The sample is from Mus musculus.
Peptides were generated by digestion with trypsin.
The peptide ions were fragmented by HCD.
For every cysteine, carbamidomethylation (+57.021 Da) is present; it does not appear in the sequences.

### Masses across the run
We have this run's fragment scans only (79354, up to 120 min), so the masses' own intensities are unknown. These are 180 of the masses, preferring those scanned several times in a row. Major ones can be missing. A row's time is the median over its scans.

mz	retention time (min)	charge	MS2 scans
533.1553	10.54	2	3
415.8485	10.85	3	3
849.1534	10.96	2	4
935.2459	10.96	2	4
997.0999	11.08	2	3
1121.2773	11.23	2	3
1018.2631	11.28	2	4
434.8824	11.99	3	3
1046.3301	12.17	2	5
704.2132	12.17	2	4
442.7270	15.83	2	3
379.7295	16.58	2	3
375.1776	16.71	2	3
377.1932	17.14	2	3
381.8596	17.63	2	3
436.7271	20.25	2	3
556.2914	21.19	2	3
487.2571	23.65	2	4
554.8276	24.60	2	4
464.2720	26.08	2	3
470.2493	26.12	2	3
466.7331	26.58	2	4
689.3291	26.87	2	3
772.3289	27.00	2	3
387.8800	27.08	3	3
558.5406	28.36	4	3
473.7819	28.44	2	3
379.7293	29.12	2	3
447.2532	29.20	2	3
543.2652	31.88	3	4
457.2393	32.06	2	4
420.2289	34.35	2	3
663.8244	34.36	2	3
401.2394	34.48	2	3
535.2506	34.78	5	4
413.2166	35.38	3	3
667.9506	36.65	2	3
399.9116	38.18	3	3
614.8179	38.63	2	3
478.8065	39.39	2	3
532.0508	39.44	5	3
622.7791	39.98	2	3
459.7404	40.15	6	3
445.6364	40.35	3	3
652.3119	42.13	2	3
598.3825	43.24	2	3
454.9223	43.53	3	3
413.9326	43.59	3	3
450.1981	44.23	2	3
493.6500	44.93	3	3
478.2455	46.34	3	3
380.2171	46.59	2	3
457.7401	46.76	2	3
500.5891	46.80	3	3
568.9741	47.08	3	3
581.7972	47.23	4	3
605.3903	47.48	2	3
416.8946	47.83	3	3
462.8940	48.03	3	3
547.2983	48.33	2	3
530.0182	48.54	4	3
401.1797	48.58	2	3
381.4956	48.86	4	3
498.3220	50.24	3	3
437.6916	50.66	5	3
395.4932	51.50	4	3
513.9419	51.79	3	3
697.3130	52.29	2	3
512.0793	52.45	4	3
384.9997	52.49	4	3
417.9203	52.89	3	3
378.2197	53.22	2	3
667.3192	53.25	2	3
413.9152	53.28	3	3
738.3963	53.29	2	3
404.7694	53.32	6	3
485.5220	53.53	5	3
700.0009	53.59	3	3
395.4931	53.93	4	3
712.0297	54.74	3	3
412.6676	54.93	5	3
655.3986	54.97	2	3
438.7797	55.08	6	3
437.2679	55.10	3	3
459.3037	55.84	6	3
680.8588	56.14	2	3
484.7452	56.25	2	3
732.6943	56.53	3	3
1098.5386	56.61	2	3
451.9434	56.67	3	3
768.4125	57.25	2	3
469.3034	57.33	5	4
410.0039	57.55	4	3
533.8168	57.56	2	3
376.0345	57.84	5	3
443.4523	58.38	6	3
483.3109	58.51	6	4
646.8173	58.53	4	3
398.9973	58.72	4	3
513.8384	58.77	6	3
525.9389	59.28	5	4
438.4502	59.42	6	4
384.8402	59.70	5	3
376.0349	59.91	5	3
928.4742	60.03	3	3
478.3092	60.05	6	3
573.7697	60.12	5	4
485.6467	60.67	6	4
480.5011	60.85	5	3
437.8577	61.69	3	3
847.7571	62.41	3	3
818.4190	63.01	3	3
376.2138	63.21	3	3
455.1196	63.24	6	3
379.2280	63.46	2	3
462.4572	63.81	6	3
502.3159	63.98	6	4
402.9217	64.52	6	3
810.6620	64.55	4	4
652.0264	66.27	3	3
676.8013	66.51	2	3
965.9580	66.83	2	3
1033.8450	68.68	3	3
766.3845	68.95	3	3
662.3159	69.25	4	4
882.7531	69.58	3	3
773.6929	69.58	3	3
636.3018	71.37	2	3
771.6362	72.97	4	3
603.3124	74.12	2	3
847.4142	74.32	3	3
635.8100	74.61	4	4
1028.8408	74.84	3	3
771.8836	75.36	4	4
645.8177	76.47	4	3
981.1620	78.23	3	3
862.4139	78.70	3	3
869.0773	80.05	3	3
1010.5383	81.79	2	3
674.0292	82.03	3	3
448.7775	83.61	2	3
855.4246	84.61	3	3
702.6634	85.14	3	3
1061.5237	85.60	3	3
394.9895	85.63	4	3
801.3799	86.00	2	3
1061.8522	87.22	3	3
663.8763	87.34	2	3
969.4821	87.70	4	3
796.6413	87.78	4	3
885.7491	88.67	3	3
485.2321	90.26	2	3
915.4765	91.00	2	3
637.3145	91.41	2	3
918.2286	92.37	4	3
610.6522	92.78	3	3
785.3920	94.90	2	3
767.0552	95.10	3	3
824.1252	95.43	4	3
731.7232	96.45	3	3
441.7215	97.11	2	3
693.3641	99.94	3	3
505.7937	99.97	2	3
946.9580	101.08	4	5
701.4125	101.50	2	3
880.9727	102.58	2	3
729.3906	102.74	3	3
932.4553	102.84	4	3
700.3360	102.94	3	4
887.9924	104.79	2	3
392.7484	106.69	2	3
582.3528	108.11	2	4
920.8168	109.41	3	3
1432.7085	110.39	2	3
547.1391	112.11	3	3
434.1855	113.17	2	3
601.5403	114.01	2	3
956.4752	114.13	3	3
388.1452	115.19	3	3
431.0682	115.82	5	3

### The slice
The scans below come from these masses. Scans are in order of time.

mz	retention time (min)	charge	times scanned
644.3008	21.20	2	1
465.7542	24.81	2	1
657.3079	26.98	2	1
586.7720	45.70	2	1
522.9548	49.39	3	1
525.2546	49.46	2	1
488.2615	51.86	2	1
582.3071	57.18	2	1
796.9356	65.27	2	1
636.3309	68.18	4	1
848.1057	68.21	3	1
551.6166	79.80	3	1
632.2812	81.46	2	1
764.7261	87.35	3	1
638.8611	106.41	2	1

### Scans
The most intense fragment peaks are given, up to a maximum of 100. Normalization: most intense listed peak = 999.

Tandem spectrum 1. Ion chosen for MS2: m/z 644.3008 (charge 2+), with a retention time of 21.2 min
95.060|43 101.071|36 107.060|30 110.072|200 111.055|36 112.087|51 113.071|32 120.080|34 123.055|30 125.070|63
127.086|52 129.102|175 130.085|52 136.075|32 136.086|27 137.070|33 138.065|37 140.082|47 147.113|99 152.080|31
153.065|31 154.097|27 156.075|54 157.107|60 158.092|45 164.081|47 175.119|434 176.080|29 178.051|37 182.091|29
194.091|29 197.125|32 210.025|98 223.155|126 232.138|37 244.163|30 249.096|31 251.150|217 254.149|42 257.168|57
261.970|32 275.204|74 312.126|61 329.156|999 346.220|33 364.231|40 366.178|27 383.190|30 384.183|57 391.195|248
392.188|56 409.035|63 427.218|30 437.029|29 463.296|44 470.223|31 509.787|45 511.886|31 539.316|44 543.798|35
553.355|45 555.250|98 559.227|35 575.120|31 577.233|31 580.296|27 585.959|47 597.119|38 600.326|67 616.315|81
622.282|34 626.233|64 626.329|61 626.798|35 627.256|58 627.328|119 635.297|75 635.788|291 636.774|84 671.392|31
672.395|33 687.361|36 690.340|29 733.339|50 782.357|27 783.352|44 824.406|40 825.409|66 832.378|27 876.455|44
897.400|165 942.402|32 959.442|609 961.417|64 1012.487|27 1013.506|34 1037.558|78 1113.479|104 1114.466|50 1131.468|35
What each peak is: 175.119 [y(1)] | 391.195 [y(3)] | 733.339 [y(6)] | 959.442 [y(8)] | 329.156 [b(3)] | 555.250 [b(5)] | 897.400 [b(8)] | 1113.479 [b(10)] | 157.107 [y(1)-H2O] | 158.092 [y(1)-NH3] | 942.402 [y(8)-NH3] | 1114.466 [y(10)-NH3] | 312.126 [b(3)-NH3] | 635.297 [precursor-H2O^2+] | 635.788 [precursor-NH3^2+] | 112.087 [immonium R-NH3]
Peptide: RGDPELNDTDR
Match confidence: 0.90

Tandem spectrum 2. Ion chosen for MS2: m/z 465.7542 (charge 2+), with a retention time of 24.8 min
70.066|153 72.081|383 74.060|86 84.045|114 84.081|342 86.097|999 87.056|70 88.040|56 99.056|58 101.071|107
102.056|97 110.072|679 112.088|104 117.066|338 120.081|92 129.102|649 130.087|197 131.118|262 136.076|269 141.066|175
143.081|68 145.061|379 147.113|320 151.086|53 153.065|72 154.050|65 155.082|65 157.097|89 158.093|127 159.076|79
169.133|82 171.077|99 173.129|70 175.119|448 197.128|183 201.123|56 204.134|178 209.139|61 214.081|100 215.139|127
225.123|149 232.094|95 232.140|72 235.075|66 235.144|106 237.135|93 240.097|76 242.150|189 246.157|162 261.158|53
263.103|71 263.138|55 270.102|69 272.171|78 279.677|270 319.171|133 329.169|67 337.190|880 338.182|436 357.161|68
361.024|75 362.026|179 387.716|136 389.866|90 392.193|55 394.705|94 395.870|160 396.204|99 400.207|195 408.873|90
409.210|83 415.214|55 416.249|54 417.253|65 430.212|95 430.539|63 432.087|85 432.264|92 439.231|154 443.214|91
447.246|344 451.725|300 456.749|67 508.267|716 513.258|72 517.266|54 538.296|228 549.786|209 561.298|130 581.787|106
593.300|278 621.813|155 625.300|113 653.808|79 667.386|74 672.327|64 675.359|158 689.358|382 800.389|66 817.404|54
What each peak is: 175.119 [y(1)] | 232.140 [y(2)] | 319.171 [y(3)] | 561.298 [y(5)] | 689.358 [y(6)] | 409.210 [y(7)^2+] | 242.150 [b(2)] | 158.093 [y(1)-NH3] | 672.327 [y(6)-NH3] | 800.389 [y(7)-NH3] | 400.207 [y(7)-H2O^2+] | 225.123 [b(2)-NH3] | 456.749 [precursor-H2O^2+] | 84.045 [immonium E-H2O] | 86.097 [immonium L/I] | 101.071 [immonium Q] | 102.056 [immonium E] | 112.088 [immonium R-NH3]
Peptide: LQQELSGR
Match confidence: 0.99

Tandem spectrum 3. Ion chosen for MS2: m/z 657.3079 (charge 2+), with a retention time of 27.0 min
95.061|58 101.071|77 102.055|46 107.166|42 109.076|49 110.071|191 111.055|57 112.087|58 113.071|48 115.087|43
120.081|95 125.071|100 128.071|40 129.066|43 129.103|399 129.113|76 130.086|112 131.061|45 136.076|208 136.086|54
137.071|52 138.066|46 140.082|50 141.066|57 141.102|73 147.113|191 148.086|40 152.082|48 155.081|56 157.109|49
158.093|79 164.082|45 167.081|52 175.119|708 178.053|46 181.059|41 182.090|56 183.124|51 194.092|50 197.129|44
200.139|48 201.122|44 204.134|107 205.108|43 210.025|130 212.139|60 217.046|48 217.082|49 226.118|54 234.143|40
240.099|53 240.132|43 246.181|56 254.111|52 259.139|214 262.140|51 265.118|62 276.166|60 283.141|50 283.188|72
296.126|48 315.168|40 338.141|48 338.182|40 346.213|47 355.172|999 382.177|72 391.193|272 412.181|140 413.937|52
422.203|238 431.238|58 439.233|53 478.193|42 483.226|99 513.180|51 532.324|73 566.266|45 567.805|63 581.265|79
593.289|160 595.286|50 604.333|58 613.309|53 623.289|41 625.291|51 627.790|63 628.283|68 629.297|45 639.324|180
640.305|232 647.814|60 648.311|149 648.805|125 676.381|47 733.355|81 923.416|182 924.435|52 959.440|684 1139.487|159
Against scan 1, the neutral mass is about 26.01 Da heavier. The peaks in common include scan 1's y(1), y(3) and y(8). Shifted by that mass: that scan's b(3) to 355.172, b(5) to 581.265, b(8) to 923.416, b(10) to 1139.487.
What each peak is: 175.119 [y(1)] | 391.193 [y(3)] | 959.440 [y(8)] | 183.124 [b(1)] | 355.172 [b(3)] | 581.265 [b(5)] | 923.416 [b(8)] | 1139.487 [b(10)] | 157.109 [y(1)-H2O] | 158.093 [y(1)-NH3] | 338.141 [b(3)-NH3] | 102.055 [immonium E] | 112.087 [immonium R-NH3] | 129.113 [immonium R]
Peptide: (+26)-RGDPELNDTDR
Match confidence: 0.70

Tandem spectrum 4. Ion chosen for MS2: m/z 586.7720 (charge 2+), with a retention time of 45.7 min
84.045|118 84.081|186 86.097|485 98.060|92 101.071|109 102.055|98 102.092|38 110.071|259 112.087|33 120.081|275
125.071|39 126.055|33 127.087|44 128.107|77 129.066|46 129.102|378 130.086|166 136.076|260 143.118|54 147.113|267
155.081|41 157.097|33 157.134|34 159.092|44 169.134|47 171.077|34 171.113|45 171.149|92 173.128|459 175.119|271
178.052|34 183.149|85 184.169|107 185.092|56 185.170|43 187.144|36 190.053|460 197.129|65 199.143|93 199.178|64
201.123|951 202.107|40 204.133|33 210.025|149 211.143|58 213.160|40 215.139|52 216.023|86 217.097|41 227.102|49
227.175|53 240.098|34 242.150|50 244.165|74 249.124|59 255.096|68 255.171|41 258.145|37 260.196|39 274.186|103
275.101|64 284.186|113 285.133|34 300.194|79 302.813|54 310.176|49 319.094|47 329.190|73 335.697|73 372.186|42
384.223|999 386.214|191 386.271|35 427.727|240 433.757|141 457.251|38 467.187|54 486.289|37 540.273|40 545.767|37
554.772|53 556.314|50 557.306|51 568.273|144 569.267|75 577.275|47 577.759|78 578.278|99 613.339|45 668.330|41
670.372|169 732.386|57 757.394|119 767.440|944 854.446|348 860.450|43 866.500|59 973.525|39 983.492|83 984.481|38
What each peak is: 175.119 [y(1)] | 329.190 [y(3)] | 386.214 [y(4)] | 556.314 [y(6)] | 613.339 [y(7)] | 757.394 [y(9)] | 854.446 [y(10)] | 427.727 [y(10)^2+] | 983.492 [y(11)] | 190.053 [b(1)] | 319.094 [b(2)] | 255.096 [b(2)-CH4SO] | 554.772 [precursor-CH4SO^2+] | 577.759 [precursor-H2O^2+] | 84.045 [immonium E-H2O] | 86.097 [immonium L/I] | 102.055 [immonium E] | 112.087 [immonium R-NH3]
Peptide: (ac)-M(ox)EPSGGGLGPGR
Match confidence: 0.99

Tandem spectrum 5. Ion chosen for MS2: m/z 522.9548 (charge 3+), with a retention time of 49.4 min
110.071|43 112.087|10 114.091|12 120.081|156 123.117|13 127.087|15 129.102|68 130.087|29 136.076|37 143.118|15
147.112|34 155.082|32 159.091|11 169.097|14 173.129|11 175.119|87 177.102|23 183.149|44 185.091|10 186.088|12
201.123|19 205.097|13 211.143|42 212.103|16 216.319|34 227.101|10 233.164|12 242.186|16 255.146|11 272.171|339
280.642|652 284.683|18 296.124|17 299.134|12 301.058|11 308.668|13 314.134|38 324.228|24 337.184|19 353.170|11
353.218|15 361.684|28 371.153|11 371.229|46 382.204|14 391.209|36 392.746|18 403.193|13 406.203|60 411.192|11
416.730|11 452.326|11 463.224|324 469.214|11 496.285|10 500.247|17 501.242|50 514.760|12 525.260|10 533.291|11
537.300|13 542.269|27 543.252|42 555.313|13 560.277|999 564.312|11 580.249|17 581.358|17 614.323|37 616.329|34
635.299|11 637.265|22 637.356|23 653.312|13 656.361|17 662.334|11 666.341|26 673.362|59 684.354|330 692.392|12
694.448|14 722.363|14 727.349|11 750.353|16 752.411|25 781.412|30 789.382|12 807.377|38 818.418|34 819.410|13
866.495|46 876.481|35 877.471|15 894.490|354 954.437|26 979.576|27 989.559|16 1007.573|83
What each peak is: 175.119 [y(1)] | 406.203 [y(4)] | 463.224 [y(5)] | 560.277 [y(6)] | 280.642 [y(6)^2+] | 673.362 [y(7)] | 337.184 [y(7)^2+] | 242.186 [b(2)] | 371.229 [b(3)] | 555.313 [b(5)] | 684.354 [b(6)] | 781.412 [b(7)] | 391.209 [b(7)^2+] | 894.490 [b(8)] | 1007.573 [b(9)] | 542.269 [y(6)-H2O] | 543.252 [y(6)-NH3] | 353.218 [b(3)-H2O] | 537.300 [b(5)-H2O] | 666.341 [b(6)-H2O] | 382.204 [b(7)-H2O^2+] | 876.481 [b(8)-H2O] | 877.471 [b(8)-NH3] | 989.559 [b(9)-H2O] | 656.361 [a(6)] | 866.495 [a(8)] | 979.576 [a(9)] | 127.087 [internal-PG-CO] | 155.082 [internal-PG] | 183.149 [internal-PL-CO] | 185.091 [internal-PS] | 211.143 [internal-PL] | 212.103 [internal-PGG] | 227.101 [internal-EP] | 296.124 [internal-EPS-H2O] | 299.134 [internal-PGGS] | 314.134 [internal-EPS] | 324.228 [internal-PLL] | 637.356 [internal-PSEPLL] | 112.087 [immonium R-NH3]
Peptide: KLEPSEPLLPGGSSR
Match confidence: 0.99
Looks chimeric with: ANEHQGIGFLNDPR [z=3] - 186.088 [b(2)] | 272.171 [y(2)] | 501.242 [y(4)] | 580.249 [b(5)] | 614.323 [y(5)] | 637.265 [b(6)] | 750.353 [b(7)] | 807.377 [b(8)] | 818.418 [y(7)] | 954.437 [b(9)]

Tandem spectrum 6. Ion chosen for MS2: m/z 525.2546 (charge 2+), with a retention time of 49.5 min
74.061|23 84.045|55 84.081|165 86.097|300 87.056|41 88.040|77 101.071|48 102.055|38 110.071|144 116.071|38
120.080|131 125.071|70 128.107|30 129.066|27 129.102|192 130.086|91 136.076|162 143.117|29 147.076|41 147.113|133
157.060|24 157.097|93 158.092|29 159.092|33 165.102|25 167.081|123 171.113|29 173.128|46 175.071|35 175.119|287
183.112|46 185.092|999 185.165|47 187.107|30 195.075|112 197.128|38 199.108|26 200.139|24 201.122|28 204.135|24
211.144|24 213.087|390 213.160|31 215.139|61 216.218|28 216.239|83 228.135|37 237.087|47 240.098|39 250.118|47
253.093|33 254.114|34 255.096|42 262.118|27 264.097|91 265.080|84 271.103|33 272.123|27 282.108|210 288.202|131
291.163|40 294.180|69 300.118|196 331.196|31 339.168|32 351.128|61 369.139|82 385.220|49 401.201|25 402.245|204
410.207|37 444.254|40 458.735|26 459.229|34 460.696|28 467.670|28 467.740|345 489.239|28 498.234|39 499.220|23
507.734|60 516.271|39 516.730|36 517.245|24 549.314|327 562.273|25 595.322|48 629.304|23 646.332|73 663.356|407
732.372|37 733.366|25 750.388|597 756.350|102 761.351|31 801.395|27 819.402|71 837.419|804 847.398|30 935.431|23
What each peak is: 175.119 [y(1)] | 288.202 [y(2)] | 402.245 [y(3)] | 549.314 [y(4)] | 663.356 [y(5)] | 750.388 [y(6)] | 837.419 [y(7)] | 467.740 [y(8)^2+] | 213.087 [b(2)] | 300.118 [b(3)] | 158.092 [y(1)-NH3] | 385.220 [y(3)-NH3] | 646.332 [y(5)-NH3] | 732.372 [y(6)-H2O] | 733.366 [y(6)-NH3] | 819.402 [y(7)-H2O] | 410.207 [y(7)-H2O^2+] | 458.735 [y(8)-H2O^2+] | 459.229 [y(8)-NH3^2+] | 195.075 [b(2)-H2O] | 282.108 [b(3)-H2O] | 369.139 [b(4)-H2O] | 88.040 [a(1)] | 185.092 [a(2)] | 272.123 [a(3)] | 147.076 [internal-SS-CO] | 157.060 [internal-SS-H2O] | 175.071 [internal-SS] | 200.139 [internal-NL-CO] | 228.135 [internal-NL] | 262.118 [internal-NF] | 86.097 [immonium L/I] | 87.056 [immonium N] | 120.080 [immonium F]
Peptide: DPSSNFNLR
Match confidence: 0.99

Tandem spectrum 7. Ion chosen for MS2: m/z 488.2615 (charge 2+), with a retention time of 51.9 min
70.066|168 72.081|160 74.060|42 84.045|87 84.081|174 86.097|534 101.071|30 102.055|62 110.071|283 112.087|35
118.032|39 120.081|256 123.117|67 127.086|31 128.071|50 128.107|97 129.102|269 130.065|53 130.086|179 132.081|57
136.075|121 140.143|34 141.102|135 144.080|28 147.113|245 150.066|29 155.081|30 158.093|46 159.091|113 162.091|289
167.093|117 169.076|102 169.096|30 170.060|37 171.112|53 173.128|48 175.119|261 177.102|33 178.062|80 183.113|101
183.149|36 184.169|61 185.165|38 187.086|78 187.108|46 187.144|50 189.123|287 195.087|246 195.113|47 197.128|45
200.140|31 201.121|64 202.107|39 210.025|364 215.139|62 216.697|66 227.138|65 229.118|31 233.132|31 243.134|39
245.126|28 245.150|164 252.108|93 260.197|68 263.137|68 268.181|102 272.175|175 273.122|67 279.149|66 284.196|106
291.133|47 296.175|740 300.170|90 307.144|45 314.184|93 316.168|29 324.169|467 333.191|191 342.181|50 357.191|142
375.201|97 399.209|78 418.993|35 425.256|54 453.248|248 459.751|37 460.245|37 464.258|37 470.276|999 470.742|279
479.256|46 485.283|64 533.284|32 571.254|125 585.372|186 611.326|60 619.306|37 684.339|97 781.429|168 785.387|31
What each peak is: 175.119 [y(1)] | 464.258 [y(4)] | 611.326 [y(5)] | 781.429 [y(7)] | 459.751 [y(8)^2+] | 195.087 [b(2)] | 252.108 [b(3)] | 158.093 [y(1)-NH3] | 167.093 [a(2)] | 479.256 [precursor-H2O^2+] | 86.097 [immonium L/I] | 110.071 [immonium H] | 112.087 [immonium R-NH3] | 120.081 [immonium F]
Peptide: GHGLFAAFR
Match confidence: 0.98

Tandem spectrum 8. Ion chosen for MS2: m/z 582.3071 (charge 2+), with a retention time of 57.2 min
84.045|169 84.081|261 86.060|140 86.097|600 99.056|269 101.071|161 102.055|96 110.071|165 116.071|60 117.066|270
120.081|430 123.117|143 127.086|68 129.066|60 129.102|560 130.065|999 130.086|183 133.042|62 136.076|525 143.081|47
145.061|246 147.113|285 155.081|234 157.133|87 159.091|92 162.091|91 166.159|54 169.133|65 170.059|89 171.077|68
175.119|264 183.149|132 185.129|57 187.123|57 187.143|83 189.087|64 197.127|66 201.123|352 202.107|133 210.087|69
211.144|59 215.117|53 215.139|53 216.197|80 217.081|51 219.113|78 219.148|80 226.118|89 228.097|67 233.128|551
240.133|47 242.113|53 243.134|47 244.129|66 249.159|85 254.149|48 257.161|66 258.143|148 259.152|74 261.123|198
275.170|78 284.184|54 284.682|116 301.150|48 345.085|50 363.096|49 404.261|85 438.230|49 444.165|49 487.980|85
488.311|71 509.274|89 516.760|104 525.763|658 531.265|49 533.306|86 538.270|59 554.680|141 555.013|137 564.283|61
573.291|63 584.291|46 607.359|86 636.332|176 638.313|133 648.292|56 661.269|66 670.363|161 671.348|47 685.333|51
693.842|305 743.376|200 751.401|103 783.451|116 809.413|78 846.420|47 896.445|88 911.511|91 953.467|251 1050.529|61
What each peak is: 175.119 [y(1)] | 607.359 [y(5)] | 809.413 [y(7)] | 896.445 [y(8)] | 953.467 [y(9)] | 1050.529 [y(10)] | 525.763 [y(10)^2+] | 211.144 [b(2)] | 516.760 [y(10)-H2O^2+] | 183.149 [a(2)] | 242.113 [internal-PGS] | 86.097 [immonium L/I] | 120.081 [immonium F]
Peptide: LPGSSDSVVFR
Match confidence: 0.99

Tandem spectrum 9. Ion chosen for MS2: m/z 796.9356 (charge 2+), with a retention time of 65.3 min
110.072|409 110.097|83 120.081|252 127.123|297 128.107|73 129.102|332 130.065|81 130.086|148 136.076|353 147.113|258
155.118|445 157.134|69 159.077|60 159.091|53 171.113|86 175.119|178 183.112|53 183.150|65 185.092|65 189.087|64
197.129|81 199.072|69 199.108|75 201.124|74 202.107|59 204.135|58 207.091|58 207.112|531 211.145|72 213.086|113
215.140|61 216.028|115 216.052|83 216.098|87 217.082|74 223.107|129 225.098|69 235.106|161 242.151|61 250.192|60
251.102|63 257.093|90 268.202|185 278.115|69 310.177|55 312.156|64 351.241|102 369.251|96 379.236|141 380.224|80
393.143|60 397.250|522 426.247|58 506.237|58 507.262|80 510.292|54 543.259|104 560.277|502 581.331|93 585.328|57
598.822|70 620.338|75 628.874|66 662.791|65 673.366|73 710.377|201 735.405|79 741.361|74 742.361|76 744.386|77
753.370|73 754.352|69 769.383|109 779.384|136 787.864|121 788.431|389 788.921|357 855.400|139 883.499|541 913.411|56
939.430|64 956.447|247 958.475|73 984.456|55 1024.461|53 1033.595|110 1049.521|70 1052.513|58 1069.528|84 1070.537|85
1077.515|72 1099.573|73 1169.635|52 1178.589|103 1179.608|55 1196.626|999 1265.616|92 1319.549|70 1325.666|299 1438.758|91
Relative to scan 5, this peptide measures about 26.01 Da heavier. Recurring here: scan 5's y(1), y(6) and y(7). Shifted by that mass: scan 5's b(2) to 268.202, b(3) to 397.250, b(5) to 581.331, b(6) to 710.377, b(9) to 1033.595.
What each peak is: 175.119 [y(1)] | 560.277 [y(6)] | 673.366 [y(7)] | 883.499 [y(9)] | 1099.573 [y(11)] | 1196.626 [y(12)] | 598.822 [y(12)^2+] | 1325.666 [y(13)] | 1438.758 [y(14)] | 155.118 [b(1)] | 268.202 [b(2)] | 397.250 [b(3)] | 581.331 [b(5)] | 710.377 [b(6)] | 1033.595 [b(9)] | 543.259 [y(6)-NH3] | 1179.608 [y(12)-NH3] | 250.192 [b(2)-H2O] | 379.236 [b(3)-H2O] | 380.224 [b(3)-NH3] | 1169.635 [b(11)-H2O] | 585.328 [b(11)-H2O^2+] | 127.123 [a(1)] | 369.251 [a(3)] | 788.431 [precursor-NH3^2+] | 183.150 [internal-PL-CO] | 185.092 [internal-PS] | 189.087 [internal-SE-CO] | 199.072 [internal-SE-H2O] | 211.145 [internal-PL] | 217.082 [internal-SE]
Peptide: (+26)-KLEPSEPLLPGGSSR
Match confidence: 0.85

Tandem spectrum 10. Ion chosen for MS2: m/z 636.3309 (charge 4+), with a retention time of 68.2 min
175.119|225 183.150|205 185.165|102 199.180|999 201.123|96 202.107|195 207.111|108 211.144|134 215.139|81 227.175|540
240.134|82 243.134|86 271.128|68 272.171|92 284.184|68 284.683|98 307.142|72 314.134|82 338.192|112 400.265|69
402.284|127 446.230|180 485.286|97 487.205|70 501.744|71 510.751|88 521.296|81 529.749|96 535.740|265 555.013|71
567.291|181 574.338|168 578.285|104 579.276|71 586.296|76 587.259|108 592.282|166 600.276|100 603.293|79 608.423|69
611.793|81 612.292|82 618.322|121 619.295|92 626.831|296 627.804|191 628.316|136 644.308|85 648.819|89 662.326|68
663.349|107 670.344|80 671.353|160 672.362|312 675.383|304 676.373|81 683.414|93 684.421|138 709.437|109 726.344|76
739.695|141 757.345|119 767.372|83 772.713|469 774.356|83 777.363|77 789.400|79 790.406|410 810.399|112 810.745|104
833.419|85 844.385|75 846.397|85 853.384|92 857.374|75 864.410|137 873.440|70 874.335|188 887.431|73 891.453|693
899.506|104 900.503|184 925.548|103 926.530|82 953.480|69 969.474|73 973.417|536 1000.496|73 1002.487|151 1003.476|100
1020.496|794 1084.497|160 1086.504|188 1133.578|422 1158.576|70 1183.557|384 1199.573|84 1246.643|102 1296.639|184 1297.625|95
What each peak is: 175.119 [y(1)] | 402.284 [y(3)] | 574.338 [y(5)] | 675.383 [y(6)] | 338.192 [y(6)^2+] | 790.406 [y(7)] | 891.453 [y(8)] | 446.230 [y(8)^2+] | 1020.496 [y(9)] | 510.751 [y(9)^2+] | 1133.578 [y(10)] | 567.291 [y(10)^2+] | 1246.643 [y(11)] | 672.362 [y(12)^2+] | 739.695 [y(20)^3+] | 1158.576 [y(21)^2+] | 772.713 [y(21)^3+] | 810.399 [y(22)^3+] | 227.175 [b(2)] | 1199.573 [b(11)] | 1296.639 [b(12)] | 648.819 [b(12)^2+] | 873.440 [y(8)-H2O] | 1002.487 [y(9)-H2O] | 1003.476 [y(9)-NH3] | 501.744 [y(9)-H2O^2+] | 663.349 [y(12)-H2O^2+] | 199.180 [a(2)] | 183.150 [internal-PL-CO] | 211.144 [internal-PL] | 215.139 [internal-LE-CO] | 243.134 [internal-LE] | 314.134 [internal-SEP]
Peptide: LLVDDDRGVSEPLLETDTGDKVR
Match confidence: 0.99

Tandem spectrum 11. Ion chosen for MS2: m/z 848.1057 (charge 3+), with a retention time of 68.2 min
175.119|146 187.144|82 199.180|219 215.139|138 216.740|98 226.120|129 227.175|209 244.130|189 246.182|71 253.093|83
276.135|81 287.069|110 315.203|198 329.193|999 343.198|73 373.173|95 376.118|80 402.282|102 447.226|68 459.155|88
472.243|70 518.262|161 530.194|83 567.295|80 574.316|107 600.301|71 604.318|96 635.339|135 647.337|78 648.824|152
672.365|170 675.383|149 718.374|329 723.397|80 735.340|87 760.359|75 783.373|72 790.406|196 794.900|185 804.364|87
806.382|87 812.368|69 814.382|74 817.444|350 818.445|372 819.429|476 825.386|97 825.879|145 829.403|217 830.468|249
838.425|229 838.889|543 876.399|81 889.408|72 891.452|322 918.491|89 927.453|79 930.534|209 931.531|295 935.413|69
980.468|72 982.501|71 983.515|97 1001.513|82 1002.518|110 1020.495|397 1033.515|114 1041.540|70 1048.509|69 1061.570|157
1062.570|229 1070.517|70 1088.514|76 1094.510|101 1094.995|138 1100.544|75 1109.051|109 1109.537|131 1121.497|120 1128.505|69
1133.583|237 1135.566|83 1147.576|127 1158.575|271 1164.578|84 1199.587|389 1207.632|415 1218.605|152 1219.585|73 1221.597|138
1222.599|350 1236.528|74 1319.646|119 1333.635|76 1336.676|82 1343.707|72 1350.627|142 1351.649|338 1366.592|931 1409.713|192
The same neutral mass as scan 10, in a different charge state and at about the same time. Shared peaks include that scan's y(6), y(7), y(8), y(9), y(10), y(10)^2+, y(12)^2+ and y(21)^2+.
What each peak is: 175.119 [y(1)] | 402.282 [y(3)] | 675.383 [y(6)] | 790.406 [y(7)] | 891.452 [y(8)] | 1020.495 [y(9)] | 1133.583 [y(10)] | 567.295 [y(10)^2+] | 1343.707 [y(12)] | 672.365 [y(12)^2+] | 1109.051 [y(20)^2+] | 1158.575 [y(21)^2+] | 227.175 [b(2)] | 983.515 [b(9)] | 1199.587 [b(11)] | 600.301 [b(11)^2+] | 648.824 [b(12)^2+] | 1409.713 [b(13)] | 329.193 [y(6)-H2O^2+] | 199.180 [a(2)] | 373.173 [internal-GVSE]
Peptide: LLVDDDRGVSEPLLETDTGDKVR
Match confidence: 0.99
Looks chimeric with: VSGVECMIVANDATVK [z=2] - 244.130 [b(3)] | 246.182 [y(2)] | 343.198 [b(4)] | 472.243 [b(5)] | 647.337 [y(6)] | 718.374 [y(7)] | 817.444 [y(8)] | 876.399 [b(8)] | 1061.570 [y(10)] | 1221.597 [y(11)]

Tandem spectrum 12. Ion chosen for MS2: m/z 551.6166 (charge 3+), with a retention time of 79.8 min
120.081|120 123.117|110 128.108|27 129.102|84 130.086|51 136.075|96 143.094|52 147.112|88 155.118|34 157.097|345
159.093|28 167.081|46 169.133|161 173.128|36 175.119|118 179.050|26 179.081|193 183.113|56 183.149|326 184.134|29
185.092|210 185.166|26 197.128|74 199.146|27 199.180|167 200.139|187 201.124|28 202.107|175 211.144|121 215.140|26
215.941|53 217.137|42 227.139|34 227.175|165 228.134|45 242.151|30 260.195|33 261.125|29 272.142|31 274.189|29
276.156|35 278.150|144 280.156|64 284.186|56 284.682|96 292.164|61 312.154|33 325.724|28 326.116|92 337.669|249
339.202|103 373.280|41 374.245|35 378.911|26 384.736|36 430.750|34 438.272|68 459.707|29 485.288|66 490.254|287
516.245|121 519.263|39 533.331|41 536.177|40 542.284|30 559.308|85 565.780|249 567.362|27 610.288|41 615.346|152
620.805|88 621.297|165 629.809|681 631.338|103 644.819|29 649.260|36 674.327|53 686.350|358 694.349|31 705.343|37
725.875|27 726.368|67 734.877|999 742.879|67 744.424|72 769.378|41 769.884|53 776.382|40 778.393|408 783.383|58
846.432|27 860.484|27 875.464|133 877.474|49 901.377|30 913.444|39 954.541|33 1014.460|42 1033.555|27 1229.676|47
What each peak is: 175.119 [y(1)] | 202.107 [y(3)^2+] | 559.308 [y(4)] | 280.156 [y(4)^2+] | 674.327 [y(5)] | 337.669 [y(5)^2+] | 459.707 [y(7)^2+] | 516.245 [y(8)^2+] | 565.780 [y(9)^2+] | 629.809 [y(10)^2+] | 686.350 [y(11)^2+] | 734.877 [y(12)^2+] | 490.254 [y(12)^3+] | 778.393 [y(13)^2+] | 519.263 [y(13)^3+] | 185.092 [b(2)] | 901.377 [y(7)-NH3] | 1014.460 [y(8)-NH3] | 620.805 [y(10)-H2O^2+] | 621.297 [y(10)-NH3^2+] | 725.875 [y(12)-H2O^2+] | 726.368 [y(12)-NH3^2+] | 769.884 [y(13)-NH3^2+] | 167.081 [b(2)-H2O] | 157.097 [a(2)] | 183.149 [internal-PI-CO] | 200.139 [internal-QV-CO] | 211.144 [internal-PI] | 228.134 [internal-QV] | 242.151 [internal-IQ] | 339.202 [internal-PIQ] | 438.272 [internal-PIQV]
Peptide: PSPIQVIEDDRNNR
Match confidence: 0.99

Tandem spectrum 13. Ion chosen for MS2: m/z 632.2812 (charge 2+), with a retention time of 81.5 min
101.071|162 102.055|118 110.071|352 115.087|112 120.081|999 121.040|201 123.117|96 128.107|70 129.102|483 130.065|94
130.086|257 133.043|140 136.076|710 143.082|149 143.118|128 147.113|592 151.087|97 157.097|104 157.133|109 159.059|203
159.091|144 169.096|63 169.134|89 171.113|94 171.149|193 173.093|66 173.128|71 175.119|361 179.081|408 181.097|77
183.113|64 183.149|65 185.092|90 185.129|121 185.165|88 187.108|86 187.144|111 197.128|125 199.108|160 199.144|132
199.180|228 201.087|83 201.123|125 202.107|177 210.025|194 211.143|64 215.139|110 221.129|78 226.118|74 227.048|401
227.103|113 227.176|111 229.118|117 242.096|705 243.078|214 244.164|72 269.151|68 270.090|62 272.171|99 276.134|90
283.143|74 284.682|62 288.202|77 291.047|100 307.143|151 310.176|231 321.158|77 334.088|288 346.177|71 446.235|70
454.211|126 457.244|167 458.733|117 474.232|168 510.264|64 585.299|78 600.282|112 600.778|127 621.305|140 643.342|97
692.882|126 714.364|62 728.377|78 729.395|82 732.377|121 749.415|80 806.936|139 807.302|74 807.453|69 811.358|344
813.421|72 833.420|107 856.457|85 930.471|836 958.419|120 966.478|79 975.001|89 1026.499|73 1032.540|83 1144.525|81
What each peak is: 147.113 [y(1)] | 310.176 [y(2)] | 457.244 [y(3)] | 585.299 [y(4)] | 732.377 [y(5)] | 833.420 [y(6)] | 930.471 [y(7)] | 334.088 [b(2)] | 129.102 [y(1)-H2O] | 130.086 [y(1)-NH3] | 270.090 [b(2)-CH4SO] | 159.059 [a(1)] | 600.282 [precursor-CH4SO^2+] | 346.177 [internal-PTF] | 474.232 [internal-PTFQ] | 621.305 [internal-PTFQF] | 101.071 [immonium Q] | 120.081 [immonium F] | 133.043 [immonium C(cam)] | 136.076 [immonium Y] | 600.778 [precursor-CH4SO^2+ 13C]
Peptide: (+26)-CM(ox)PTFQFYK
Match confidence: 0.90

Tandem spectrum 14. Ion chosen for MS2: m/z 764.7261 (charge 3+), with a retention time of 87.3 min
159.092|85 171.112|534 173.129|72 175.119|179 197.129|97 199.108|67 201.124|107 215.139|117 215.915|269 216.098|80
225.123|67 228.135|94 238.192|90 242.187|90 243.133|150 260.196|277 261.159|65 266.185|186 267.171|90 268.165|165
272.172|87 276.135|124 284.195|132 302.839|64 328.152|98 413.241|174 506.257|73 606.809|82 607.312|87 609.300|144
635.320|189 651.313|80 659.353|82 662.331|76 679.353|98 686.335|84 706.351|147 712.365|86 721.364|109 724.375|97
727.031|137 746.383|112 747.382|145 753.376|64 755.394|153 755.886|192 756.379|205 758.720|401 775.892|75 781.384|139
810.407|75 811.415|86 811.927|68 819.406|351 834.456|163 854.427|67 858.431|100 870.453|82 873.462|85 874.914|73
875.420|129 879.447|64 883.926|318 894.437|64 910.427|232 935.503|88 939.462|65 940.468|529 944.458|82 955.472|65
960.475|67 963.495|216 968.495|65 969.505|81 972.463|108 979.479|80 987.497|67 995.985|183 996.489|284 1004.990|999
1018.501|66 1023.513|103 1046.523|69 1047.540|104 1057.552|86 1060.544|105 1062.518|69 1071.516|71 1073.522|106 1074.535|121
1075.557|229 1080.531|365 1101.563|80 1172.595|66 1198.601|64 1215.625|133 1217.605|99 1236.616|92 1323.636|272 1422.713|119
What each peak is: 260.196 [y(2)] | 706.351 [y(6)] | 834.456 [y(7)] | 963.495 [y(8)] | 1236.616 [y(10)] | 1323.636 [y(11)] | 662.331 [y(11)^2+] | 1422.713 [y(12)] | 775.892 [y(13)^2+] | 819.406 [y(14)^2+] | 883.926 [y(15)^2+] | 940.468 [y(16)^2+] | 1004.990 [y(17)^2+] | 284.195 [b(2)] | 413.241 [b(3)] | 870.453 [b(7)] | 858.431 [b(14)^2+] | 1073.522 [b(18)^2+] | 242.187 [y(2)-H2O] | 810.407 [y(14)-H2O^2+] | 874.914 [y(15)-H2O^2+] | 875.420 [y(15)-NH3^2+] | 995.985 [y(17)-H2O^2+] | 996.489 [y(17)-NH3^2+] | 266.185 [b(2)-H2O] | 267.171 [b(2)-NH3] | 724.375 [b(6)-H2O] | 758.720 [precursor-H2O^3+] | 215.139 [internal-EL-CO] | 216.098 [internal-SQ] | 225.123 [internal-EL-H2O] | 228.135 [internal-QV] | 243.133 [internal-EL]
Peptide: (ac)-LKELESQVSCLEKETSELK
Match confidence: 0.85

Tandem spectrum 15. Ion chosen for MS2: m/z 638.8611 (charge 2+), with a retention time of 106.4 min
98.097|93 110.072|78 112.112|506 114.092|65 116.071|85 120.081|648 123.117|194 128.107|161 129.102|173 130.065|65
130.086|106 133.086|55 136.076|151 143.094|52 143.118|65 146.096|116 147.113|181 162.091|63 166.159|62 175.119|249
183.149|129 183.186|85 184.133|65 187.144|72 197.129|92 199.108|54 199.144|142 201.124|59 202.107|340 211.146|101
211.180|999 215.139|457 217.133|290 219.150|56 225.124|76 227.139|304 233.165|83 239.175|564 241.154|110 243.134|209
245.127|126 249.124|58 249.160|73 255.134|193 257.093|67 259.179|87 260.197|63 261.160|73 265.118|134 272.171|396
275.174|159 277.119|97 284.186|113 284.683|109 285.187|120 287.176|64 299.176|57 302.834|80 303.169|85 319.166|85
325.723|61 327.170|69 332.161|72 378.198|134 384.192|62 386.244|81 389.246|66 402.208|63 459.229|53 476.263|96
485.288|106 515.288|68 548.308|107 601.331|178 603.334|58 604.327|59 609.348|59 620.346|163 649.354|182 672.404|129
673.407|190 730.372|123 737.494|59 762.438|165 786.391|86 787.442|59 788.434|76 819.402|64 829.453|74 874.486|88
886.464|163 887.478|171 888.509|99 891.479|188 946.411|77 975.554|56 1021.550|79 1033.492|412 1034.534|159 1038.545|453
What each peak is: 147.113 [y(1)] | 378.198 [y(4)] | 548.308 [y(6)] | 649.354 [y(7)] | 762.438 [y(8)] | 891.479 [y(9)] | 1038.545 [y(10)] | 239.175 [b(2)] | 386.244 [b(3)] | 515.288 [b(4)] | 129.102 [y(1)-H2O] | 130.086 [y(1)-NH3] | 98.097 [a(1)] | 211.180 [a(2)] | 120.081 [immonium F]
Peptide: (+26)-VLFELTGLSGSK
Match confidence: 0.80

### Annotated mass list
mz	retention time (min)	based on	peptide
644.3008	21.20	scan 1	RGDPELNDTDR
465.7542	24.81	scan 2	LQQELSGR
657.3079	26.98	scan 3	(+26)-RGDPELNDTDR (uncertain)
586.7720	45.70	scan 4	(ac)-M(ox)EPSGGGLGPGR
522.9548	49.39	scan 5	KLEPSEPLLPGGSSR
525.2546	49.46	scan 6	DPSSNFNLR
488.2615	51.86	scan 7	GHGLFAAFR
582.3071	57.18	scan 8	LPGSSDSVVFR
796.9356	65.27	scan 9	(+26)-KLEPSEPLLPGGSSR
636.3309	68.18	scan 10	LLVDDDRGVSEPLLETDTGDKVR
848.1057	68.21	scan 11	LLVDDDRGVSEPLLETDTGDKVR
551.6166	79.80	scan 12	PSPIQVIEDDRNNR
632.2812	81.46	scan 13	(+26)-CM(ox)PTFQFYK
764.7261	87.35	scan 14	(ac)-LKELESQVSCLEKETSELK
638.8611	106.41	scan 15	(+26)-VLFELTGLSGSK (uncertain)